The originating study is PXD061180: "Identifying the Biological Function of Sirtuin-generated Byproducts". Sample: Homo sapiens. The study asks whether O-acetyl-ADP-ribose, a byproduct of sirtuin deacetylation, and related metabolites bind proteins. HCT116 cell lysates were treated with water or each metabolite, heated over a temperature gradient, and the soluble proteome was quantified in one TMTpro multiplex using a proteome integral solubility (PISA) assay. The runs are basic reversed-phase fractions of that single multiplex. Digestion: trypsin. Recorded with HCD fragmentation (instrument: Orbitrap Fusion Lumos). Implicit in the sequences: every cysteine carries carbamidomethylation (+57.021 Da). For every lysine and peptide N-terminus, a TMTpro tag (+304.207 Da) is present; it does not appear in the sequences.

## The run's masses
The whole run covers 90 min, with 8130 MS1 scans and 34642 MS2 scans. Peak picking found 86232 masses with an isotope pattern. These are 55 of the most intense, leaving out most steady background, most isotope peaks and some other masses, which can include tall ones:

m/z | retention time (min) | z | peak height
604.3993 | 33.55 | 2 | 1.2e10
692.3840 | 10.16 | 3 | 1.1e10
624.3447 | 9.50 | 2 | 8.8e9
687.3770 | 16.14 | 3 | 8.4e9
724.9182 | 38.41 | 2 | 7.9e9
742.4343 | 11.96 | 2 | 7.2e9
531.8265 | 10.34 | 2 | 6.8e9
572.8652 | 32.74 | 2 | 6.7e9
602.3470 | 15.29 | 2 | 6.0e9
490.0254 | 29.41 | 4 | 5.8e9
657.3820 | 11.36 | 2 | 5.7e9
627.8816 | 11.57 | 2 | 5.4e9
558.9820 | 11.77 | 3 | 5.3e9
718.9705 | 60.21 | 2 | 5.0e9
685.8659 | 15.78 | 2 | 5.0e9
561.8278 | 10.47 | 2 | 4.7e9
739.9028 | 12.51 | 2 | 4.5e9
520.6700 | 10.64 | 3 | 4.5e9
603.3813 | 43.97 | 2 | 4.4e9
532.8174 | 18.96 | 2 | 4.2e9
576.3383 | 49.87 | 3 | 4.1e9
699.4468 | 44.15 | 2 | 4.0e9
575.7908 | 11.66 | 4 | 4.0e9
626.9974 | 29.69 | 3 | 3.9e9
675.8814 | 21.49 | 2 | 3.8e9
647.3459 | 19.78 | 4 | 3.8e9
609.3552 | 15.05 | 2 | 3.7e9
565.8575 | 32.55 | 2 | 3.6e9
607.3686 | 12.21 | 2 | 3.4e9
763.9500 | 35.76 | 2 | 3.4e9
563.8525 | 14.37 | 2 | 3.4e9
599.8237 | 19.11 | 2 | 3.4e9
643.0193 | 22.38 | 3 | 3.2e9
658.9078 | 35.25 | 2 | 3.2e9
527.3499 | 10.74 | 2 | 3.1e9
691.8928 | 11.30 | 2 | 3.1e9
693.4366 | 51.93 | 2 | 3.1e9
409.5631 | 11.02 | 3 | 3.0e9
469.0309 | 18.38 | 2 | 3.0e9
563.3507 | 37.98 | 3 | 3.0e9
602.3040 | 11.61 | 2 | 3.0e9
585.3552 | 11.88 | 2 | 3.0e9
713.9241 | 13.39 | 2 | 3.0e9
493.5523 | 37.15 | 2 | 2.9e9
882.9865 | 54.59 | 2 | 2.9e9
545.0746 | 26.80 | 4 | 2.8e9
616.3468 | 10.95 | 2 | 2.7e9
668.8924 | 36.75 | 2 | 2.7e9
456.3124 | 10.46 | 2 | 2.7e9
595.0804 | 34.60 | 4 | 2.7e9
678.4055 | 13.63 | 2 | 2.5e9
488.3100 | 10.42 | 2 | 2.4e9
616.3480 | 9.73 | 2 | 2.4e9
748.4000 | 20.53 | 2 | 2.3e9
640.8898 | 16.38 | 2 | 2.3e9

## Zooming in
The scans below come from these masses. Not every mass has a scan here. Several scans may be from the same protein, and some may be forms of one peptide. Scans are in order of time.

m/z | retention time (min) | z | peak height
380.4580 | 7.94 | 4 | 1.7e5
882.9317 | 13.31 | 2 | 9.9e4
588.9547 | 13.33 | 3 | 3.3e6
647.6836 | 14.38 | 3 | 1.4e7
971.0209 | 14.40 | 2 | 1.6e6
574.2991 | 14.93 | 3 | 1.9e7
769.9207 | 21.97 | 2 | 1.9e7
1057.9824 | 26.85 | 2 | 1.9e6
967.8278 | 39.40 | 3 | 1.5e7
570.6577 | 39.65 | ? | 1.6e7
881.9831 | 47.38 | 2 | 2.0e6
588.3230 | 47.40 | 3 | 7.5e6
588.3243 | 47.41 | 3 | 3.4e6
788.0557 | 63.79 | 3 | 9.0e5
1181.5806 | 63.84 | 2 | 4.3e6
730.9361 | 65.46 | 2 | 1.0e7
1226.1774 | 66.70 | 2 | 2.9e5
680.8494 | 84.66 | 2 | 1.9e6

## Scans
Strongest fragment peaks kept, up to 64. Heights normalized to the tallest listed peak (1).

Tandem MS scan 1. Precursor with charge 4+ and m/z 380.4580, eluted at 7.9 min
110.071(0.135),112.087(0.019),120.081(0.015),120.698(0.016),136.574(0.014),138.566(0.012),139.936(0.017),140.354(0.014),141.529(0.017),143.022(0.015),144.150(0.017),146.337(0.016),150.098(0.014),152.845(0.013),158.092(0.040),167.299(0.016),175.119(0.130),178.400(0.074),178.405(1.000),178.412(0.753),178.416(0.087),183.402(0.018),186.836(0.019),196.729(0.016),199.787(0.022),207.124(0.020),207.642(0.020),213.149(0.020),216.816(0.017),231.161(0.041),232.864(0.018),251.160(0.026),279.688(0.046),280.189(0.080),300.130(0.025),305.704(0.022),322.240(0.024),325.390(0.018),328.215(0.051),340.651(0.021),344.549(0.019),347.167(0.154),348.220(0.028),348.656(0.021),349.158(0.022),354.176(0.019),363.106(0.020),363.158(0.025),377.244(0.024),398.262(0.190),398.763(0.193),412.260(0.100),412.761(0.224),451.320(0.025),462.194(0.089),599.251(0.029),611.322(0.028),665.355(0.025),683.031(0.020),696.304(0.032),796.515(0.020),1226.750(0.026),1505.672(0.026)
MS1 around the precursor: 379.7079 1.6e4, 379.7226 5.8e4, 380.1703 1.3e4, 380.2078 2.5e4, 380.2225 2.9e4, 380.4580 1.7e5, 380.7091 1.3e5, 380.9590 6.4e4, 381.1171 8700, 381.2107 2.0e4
Proposed sequence: RPPPAPHDGDR
Match confidence: almost certain
Runners-up: none close
From: Protein PRRC2A (PRRC2A, P48634)
Peak annotations: 175.119 -> y1, 347.167 -> y3, 462.194 -> y4, 599.251 -> y5, 300.130 -> y5²⁺, 696.304 -> y6, 348.656 -> y6²⁺, 231.161 -> b1²⁺, 279.688 -> b2²⁺, 328.215 -> b3²⁺, 412.260 -> b5²⁺, 158.092 -> y1-NH3, 136.574 -> y2-H2O²⁺, 110.071 -> H immonium, 112.087 -> R-NH3 immonium

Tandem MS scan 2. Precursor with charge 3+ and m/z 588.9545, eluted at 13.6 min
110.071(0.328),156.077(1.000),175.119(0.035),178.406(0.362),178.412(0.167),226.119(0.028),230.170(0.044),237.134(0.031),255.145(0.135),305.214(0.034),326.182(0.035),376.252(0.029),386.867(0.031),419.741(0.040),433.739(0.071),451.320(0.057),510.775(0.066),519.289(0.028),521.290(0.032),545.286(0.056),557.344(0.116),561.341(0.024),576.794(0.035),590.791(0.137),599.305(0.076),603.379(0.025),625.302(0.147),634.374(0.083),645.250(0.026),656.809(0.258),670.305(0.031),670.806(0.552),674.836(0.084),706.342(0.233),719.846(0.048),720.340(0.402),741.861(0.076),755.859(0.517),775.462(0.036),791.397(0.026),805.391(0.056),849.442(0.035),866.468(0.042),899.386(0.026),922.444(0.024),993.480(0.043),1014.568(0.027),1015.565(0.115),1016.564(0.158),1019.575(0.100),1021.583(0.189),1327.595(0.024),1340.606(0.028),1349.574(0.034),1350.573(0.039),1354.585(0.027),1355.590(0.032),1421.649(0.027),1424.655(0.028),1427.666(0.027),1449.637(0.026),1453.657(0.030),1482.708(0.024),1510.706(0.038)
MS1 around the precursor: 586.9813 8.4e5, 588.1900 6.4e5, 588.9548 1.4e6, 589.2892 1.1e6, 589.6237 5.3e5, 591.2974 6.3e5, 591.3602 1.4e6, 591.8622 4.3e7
Proposed sequence: FREEPGCCVAVH
Match confidence: almost certain
Runners-up: none close
From: Protein tyrosine phosphatase type IVA 2 (PTP4A2, Q12974)
Peak annotations: 156.077 -> y1, 255.145 -> y2, 326.182 -> y3, 899.386 -> y8, 866.468 -> b4, 433.739 -> b4²⁺, 510.775 -> b6²⁺, 590.791 -> b7²⁺, 1340.606 -> b8, 670.806 -> b8²⁺, 720.340 -> b9²⁺, 1510.706 -> b10, 755.859 -> b10²⁺, 805.391 -> b11²⁺, 237.134 -> y2-H2O, 849.442 -> b4-NH3, 1482.708 -> a10, 645.250 -> PGCCVA internal, 110.071 -> H immonium, 305.214 -> intact tag

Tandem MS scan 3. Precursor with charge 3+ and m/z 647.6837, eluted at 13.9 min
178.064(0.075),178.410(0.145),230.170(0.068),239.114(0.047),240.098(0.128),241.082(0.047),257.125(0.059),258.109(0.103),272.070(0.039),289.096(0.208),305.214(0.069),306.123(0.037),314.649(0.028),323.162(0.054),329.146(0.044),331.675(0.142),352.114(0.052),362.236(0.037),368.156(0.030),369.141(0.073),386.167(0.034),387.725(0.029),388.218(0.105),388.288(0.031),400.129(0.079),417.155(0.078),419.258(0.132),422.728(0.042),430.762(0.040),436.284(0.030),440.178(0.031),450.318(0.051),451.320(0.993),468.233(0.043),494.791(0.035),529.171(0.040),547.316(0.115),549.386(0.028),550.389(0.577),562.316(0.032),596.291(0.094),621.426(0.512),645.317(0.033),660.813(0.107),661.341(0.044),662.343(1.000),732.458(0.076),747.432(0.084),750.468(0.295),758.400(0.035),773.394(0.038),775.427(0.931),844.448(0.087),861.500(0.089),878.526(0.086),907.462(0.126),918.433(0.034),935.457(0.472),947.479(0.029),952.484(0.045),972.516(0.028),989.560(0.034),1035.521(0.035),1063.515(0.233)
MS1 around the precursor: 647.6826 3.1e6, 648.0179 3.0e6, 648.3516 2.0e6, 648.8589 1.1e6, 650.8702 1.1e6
Proposed sequence: NQDLCQQEAVK
Match confidence: almost certain
Runners-up: none close
From: Protein disulfide-isomerase A5 (PDIA5, Q14554)
Peak annotations: 451.320 -> y1, 550.389 -> y2, 621.426 -> y3, 750.468 -> y4, 878.526 -> y5, 419.258 -> b1, 547.316 -> b2, 662.343 -> b3, 775.427 -> b4, 935.457 -> b5, 1063.515 -> b6, 732.458 -> y4-H2O, 861.500 -> y5-NH3, 430.762 -> y5-H2O²⁺, 989.560 -> y6-NH3, 494.791 -> y6-H2O²⁺, 645.317 -> b3-NH3, 758.400 -> b4-NH3, 918.433 -> b5-NH3, 747.432 -> a4, 907.462 -> a5, 1035.521 -> a6, 240.098 -> QE-H2O internal, 257.125 -> QQ internal, 258.109 -> QE internal, 289.096 -> CQ internal, 329.146 -> QEA internal, 368.156 -> QQE-H2O internal, 386.167 -> QQE internal, 417.155 -> CQQ internal, 305.214 -> intact tag

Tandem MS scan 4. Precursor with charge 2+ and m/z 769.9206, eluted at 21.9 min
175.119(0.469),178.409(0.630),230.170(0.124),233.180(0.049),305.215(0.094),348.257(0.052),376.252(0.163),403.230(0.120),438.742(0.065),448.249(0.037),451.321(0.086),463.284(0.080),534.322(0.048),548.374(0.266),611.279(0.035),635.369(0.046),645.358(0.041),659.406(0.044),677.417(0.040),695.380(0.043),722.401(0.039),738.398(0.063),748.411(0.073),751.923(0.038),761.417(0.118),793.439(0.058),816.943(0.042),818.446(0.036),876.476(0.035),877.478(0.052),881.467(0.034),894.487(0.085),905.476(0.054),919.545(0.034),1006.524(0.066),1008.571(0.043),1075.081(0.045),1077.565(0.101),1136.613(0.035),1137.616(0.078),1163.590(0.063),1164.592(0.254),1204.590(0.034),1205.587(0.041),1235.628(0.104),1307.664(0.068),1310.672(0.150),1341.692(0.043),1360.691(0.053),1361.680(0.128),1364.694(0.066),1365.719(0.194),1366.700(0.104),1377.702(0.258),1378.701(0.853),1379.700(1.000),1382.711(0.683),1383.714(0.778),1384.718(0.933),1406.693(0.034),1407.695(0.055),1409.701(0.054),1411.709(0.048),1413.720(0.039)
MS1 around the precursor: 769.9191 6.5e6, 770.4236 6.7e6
Proposed sequence: ASATSATLELDR
Match confidence: highly likely
Runners-up: none close
From: Transforming growth factor beta-1-induced transcript 1 protein (TGFB1I1, O43294)
Peak annotations: 175.119 -> y1, 403.230 -> y3, 645.358 -> y5, 1163.590 -> y11, 376.252 -> b1, 463.284 -> b2, 534.322 -> b3, 635.369 -> b4, 722.401 -> b5, 793.439 -> b6, 894.487 -> b7, 1136.613 -> b9, 876.476 -> b7-H2O, 348.257 -> a1, 305.215 -> intact tag

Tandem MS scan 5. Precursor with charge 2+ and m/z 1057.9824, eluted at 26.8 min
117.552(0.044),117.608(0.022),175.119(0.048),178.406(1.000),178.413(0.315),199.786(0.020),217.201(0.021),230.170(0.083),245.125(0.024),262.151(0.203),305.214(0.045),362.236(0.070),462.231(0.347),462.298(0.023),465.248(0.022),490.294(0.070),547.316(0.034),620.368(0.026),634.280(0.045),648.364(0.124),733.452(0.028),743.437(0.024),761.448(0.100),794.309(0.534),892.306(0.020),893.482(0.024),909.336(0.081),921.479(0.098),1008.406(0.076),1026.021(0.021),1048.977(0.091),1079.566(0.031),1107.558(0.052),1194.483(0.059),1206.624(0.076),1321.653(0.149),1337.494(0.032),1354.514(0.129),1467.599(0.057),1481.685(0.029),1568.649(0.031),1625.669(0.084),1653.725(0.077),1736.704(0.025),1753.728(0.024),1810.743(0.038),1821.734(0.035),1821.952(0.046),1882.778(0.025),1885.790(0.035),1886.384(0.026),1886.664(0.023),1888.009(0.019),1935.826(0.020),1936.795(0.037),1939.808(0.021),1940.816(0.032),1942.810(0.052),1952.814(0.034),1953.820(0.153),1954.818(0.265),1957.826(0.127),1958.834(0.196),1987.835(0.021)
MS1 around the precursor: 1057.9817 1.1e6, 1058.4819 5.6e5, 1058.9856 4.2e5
Proposed sequence: GQGTICWVDCGDAESR
Match confidence: almost certain
Runners-up: none close
From: Protein disulfide-isomerase A5 (PDIA5, Q14554)
Peak annotations: 175.119 -> y1, 262.151 -> y2, 462.231 -> y4, 634.280 -> y6, 794.309 -> y7, 909.336 -> y8, 1008.406 -> y9, 1194.483 -> y10, 1354.514 -> y11, 1467.599 -> y12, 1568.649 -> y13, 1625.669 -> y14, 1753.728 -> y15, 362.236 -> b1, 490.294 -> b2, 547.316 -> b3, 648.364 -> b4, 761.448 -> b5, 921.479 -> b6, 1107.558 -> b7, 1206.624 -> b8, 1321.653 -> b9, 1481.685 -> b10, 1653.725 -> b12, 245.125 -> y2-NH3, 892.306 -> y8-NH3, 1337.494 -> y11-NH3, 1736.704 -> y15-NH3, 743.437 -> b5-H2O, 462.298 -> a2, 620.368 -> a4, 733.452 -> a5, 893.482 -> a6, 1079.566 -> a7, 1048.977 -> precursor-H2O²⁺, 305.214 -> intact tag

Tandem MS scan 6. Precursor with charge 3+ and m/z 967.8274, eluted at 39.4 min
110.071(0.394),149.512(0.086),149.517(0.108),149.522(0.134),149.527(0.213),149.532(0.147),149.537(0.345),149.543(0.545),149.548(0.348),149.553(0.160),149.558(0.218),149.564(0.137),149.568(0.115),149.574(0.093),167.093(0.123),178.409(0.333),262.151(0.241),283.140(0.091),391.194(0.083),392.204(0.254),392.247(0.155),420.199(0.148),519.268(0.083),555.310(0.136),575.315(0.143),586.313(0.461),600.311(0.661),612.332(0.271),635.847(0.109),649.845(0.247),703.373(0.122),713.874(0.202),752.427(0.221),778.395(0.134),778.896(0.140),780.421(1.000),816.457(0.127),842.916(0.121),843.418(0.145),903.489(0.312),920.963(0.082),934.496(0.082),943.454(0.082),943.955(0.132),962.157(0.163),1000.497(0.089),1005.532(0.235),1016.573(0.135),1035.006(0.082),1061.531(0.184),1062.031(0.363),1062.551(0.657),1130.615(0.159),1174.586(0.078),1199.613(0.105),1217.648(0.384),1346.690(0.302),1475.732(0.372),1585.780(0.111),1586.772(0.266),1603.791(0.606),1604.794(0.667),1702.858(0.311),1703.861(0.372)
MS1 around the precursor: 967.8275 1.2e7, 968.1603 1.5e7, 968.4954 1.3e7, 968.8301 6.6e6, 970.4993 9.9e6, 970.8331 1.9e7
Proposed sequence: SYGPAPGAGHVQEESNLSLQALESR
Match confidence: almost certain
Runners-up: none close
From: Aminoacyl tRNA synthase complex-interacting multifunctional protein 2 (AIMP2, Q13155)
Peak annotations: 262.151 -> y2, 391.194 -> y3, 575.315 -> y5, 703.373 -> y6, 816.457 -> y7, 903.489 -> y8, 1016.573 -> y9, 1130.615 -> y10, 1217.648 -> y11, 1346.690 -> y12, 1475.732 -> y13, 1603.791 -> y14, 1702.858 -> y15, 1061.531 -> y20²⁺, 392.247 -> b1, 555.310 -> b2, 612.332 -> b3, 780.421 -> b5, 934.496 -> b7, 1005.532 -> b8, 1062.551 -> b9, 1199.613 -> b10, 600.311 -> b10²⁺, 649.845 -> b11²⁺, 713.874 -> b12²⁺, 778.395 -> b13²⁺, 842.916 -> b14²⁺, 943.454 -> b16²⁺, 1585.780 -> y14-H2O, 1586.772 -> y14-NH3, 843.418 -> y15-NH3²⁺, 1035.006 -> b18-NH3²⁺, 752.427 -> a5, 962.157 -> precursor-NH3³⁺, 283.140 -> PGAG internal, 420.199 -> PGAGH internal, 519.268 -> PGAGHV internal, 110.071 -> H immonium, 778.896 -> b13²⁺ M+1, 943.955 -> b16²⁺ M+1, 1062.031 -> y20²⁺ M+1, 1604.794 -> y14 M+1, 1703.861 -> y15 M+1

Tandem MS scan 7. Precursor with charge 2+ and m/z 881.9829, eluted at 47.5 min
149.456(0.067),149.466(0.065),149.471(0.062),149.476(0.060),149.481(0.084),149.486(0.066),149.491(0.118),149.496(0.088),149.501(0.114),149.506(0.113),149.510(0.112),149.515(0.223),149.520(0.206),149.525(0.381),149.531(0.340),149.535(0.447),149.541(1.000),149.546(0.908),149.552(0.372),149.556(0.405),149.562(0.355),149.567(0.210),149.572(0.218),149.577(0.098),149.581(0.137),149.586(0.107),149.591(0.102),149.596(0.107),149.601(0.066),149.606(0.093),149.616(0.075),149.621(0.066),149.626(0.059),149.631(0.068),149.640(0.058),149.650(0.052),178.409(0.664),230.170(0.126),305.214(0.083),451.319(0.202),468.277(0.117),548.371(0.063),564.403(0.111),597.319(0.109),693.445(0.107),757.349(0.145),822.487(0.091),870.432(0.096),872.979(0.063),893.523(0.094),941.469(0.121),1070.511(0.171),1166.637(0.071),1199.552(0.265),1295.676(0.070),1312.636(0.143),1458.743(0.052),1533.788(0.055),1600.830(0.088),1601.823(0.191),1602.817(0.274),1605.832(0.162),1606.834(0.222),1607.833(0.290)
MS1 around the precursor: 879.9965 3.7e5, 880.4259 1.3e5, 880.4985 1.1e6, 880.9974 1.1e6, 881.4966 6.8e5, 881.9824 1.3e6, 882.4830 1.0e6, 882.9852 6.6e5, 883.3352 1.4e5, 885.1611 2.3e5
Proposed sequence: YECLAEEIK
Match confidence: almost certain
Runners-up: none close
From: DnaJ homolog subfamily C member 13 (DNAJC13, O75165)
Peak annotations: 451.319 -> y1, 564.403 -> y2, 693.445 -> y3, 822.487 -> y4, 893.523 -> y5, 1166.637 -> y7, 1295.676 -> y8, 468.277 -> b1, 597.319 -> b2, 757.349 -> b3, 870.432 -> b4, 941.469 -> b5, 1070.511 -> b6, 1199.552 -> b7, 1312.636 -> b8, 872.979 -> precursor-H2O²⁺, 305.214 -> intact tag

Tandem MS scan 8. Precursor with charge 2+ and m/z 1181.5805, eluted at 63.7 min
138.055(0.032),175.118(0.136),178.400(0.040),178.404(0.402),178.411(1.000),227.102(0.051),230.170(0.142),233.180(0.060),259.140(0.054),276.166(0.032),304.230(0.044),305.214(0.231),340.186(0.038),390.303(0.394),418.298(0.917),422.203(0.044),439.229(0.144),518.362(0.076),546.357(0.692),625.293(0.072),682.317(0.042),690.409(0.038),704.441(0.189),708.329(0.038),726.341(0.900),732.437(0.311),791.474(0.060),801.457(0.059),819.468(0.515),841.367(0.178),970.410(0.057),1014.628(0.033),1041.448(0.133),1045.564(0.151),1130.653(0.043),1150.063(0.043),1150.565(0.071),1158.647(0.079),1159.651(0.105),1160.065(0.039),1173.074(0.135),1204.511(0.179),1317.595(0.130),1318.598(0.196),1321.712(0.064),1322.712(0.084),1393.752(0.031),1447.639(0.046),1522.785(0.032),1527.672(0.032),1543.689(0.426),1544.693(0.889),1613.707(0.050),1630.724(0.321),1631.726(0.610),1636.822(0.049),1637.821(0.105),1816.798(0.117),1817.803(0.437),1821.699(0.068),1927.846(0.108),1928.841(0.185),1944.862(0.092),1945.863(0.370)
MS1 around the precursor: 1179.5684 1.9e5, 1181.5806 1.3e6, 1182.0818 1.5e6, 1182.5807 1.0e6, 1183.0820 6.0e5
Proposed sequence: IQWSPEIYAEDTGEYTR
Match confidence: almost certain
Runners-up: none close
From: Oxidation resistance protein 1 (OXR1, Q8N573)
Peak annotations: 175.118 -> y1, 276.166 -> y2, 439.229 -> y3, 625.293 -> y5, 726.341 -> y6, 841.367 -> y7, 970.410 -> y8, 1041.448 -> y9, 1204.511 -> y10, 1317.595 -> y11, 1543.689 -> y13, 1630.724 -> y14, 1816.798 -> y15, 1944.862 -> y16, 418.298 -> b1, 546.357 -> b2, 732.437 -> b3, 819.468 -> b4, 1045.564 -> b6, 1158.647 -> b7, 1321.712 -> b8, 1636.822 -> b11, 259.140 -> y2-NH3, 422.203 -> y3-NH3, 708.329 -> y6-H2O, 1613.707 -> y14-NH3, 1927.846 -> y16-NH3, 801.457 -> b4-H2O, 390.303 -> a1, 518.362 -> a2, 704.441 -> a3, 791.474 -> a4, 1130.653 -> a7, 1173.074 -> precursor-NH3²⁺, 227.102 -> PE internal, 340.186 -> PEI internal, 305.214 -> intact tag, 1159.651 -> b7 M+1, 1318.598 -> y11 M+1, 1322.712 -> b8 M+1, 1631.726 -> y14 M+1, 1928.841 -> y16-NH3 M+1

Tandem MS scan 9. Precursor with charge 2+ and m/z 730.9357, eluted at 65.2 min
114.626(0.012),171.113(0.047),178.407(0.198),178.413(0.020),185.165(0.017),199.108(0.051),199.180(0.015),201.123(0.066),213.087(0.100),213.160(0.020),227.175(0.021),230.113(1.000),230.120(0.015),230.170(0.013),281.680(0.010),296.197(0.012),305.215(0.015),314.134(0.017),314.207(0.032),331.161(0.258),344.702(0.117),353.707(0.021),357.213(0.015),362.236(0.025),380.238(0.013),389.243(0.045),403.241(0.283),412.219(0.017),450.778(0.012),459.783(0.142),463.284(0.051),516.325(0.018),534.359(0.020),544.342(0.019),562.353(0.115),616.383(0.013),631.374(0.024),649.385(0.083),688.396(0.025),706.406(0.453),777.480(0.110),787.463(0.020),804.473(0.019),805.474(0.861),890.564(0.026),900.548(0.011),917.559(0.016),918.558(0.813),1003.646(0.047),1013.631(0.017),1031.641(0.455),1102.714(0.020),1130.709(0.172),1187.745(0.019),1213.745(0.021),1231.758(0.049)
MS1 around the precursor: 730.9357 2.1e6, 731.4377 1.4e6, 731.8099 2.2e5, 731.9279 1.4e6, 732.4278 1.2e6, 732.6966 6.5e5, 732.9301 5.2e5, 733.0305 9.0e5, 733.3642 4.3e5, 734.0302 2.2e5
Proposed sequence: GTVSGVLLVTPN
Match confidence: almost certain
Runners-up: none close
From: Oxidation resistance protein 1 (OXR1, Q8N573)
Peak annotations: 230.113 -> y2, 331.161 -> y3, 362.236 -> b1, 463.284 -> b2, 562.353 -> b3, 649.385 -> b4, 706.406 -> b5, 805.474 -> b6, 918.558 -> b7, 1031.641 -> b8, 1130.709 -> b9, 1231.758 -> b10, 213.087 -> y2-NH3, 314.134 -> y3-NH3, 412.219 -> y4-H2O, 544.342 -> b3-H2O, 631.374 -> b4-H2O, 688.396 -> b5-H2O, 787.463 -> b6-H2O, 900.548 -> b7-H2O, 1013.631 -> b8-H2O, 1213.745 -> b10-H2O, 534.359 -> a3, 777.480 -> a6, 890.564 -> a7, 1003.646 -> a8, 1102.714 -> a9, 171.113 -> TP-CO internal, 185.165 -> VL-CO internal, 199.108 -> TP internal, 199.180 -> LL-CO internal, 201.123 -> TV internal, 213.160 -> VL internal, 227.175 -> LL internal, 296.197 -> LVT-H2O internal, 314.207 -> LVT internal, 357.213 -> SGVL internal, 305.215 -> intact tag

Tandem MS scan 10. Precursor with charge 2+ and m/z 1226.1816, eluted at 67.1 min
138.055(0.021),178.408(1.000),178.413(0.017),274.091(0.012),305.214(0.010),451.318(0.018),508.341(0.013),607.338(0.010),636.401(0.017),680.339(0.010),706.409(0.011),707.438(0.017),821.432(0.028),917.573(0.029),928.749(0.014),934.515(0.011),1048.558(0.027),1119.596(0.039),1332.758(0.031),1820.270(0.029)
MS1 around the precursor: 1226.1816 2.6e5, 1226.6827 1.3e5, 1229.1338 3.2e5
Proposed sequence: SQSVDINAPGFNPLAGAGK
Match confidence: almost certain
Runners-up: none close
From: Oxidation resistance protein 1 (OXR1, Q8N573)
Peak annotations: 451.318 -> y1, 508.341 -> y2, 636.401 -> y4, 707.438 -> y5, 917.573 -> y7, 1332.758 -> y11, 607.338 -> b3, 706.409 -> b4, 821.432 -> b5, 934.515 -> b6, 1048.558 -> b7, 1119.596 -> b8, 305.214 -> intact tag

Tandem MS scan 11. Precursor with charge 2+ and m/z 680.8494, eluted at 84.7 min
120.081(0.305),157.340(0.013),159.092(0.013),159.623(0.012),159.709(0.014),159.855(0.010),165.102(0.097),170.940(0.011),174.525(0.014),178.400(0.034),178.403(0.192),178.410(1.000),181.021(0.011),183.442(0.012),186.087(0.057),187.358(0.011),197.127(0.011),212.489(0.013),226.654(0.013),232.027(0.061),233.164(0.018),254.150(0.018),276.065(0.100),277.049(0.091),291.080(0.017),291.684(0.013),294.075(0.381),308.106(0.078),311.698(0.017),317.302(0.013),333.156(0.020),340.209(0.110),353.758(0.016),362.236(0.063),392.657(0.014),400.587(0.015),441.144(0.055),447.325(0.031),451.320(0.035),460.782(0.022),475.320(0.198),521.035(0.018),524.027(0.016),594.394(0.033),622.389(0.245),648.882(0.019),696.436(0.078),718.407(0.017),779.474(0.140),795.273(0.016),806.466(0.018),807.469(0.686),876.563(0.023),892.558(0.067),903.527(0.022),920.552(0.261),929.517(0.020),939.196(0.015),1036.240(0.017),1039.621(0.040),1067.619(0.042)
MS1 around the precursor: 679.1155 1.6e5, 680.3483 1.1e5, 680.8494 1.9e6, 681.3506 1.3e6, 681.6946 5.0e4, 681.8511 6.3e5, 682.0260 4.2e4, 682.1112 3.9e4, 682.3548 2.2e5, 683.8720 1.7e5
Proposed sequence: GLFGQLFCD
Match confidence: almost certain
Runners-up: none close
From: Ubiquitin-like modifier-activating enzyme 1 (UBA1, P22314)
Peak annotations: 294.075 -> y2, 441.144 -> y3, 362.236 -> b1, 475.320 -> b2, 622.389 -> b3, 807.469 -> b5, 920.552 -> b6, 1067.619 -> b7, 276.065 -> y2-H2O, 903.527 -> b6-NH3, 447.325 -> a2, 594.394 -> a3, 779.474 -> a5, 892.558 -> a6, 1039.621 -> a7, 186.087 -> GQ internal, 308.106 -> FC internal, 333.156 -> FGQ internal, 120.081 -> F immonium

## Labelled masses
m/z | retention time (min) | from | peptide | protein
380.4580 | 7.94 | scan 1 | RPPPAPHDGDR | PRRC2A
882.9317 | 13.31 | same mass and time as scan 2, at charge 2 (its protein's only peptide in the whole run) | FREEPGCCVAVH | PTP4A2 (rests on one peptide)
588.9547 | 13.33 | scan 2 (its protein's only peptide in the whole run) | FREEPGCCVAVH | PTP4A2 (rests on one peptide)
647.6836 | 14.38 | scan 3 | NQDLCQQEAVK | PDIA5
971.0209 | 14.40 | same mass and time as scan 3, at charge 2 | NQDLCQQEAVK | PDIA5
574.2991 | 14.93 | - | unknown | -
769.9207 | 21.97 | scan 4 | ASATSATLELDR | TGFB1I1
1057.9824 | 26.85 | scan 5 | GQGTICWVDCGDAESR | PDIA5
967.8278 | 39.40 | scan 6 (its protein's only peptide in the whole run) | SYGPAPGAGHVQEESNLSLQALESR | AIMP2 (rests on one peptide)
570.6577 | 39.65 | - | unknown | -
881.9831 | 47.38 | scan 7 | YECLAEEIK | DNAJC13
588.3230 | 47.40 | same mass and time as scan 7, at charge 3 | YECLAEEIK | DNAJC13
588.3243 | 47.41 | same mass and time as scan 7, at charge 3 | YECLAEEIK | DNAJC13
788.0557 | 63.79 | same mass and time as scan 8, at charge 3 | IQWSPEIYAEDTGEYTR | OXR1
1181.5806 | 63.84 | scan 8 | IQWSPEIYAEDTGEYTR | OXR1
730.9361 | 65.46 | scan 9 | GTVSGVLLVTPN | OXR1
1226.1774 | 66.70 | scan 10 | SQSVDINAPGFNPLAGAGK | OXR1
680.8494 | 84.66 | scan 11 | GLFGQLFCD | UBA1

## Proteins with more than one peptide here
- Scans 3 and 5: 2 peptides of Protein disulfide-isomerase A5 (PDIA5, Q14554). These scans cover residues 76-91 and 461-471 of its 519 residues.
- Scans 8, 9 and 10: 3 peptides of Oxidation resistance protein 1 (OXR1, Q8N573). These scans cover residues 14-32, 227-238 and 608-624 of its 874 residues.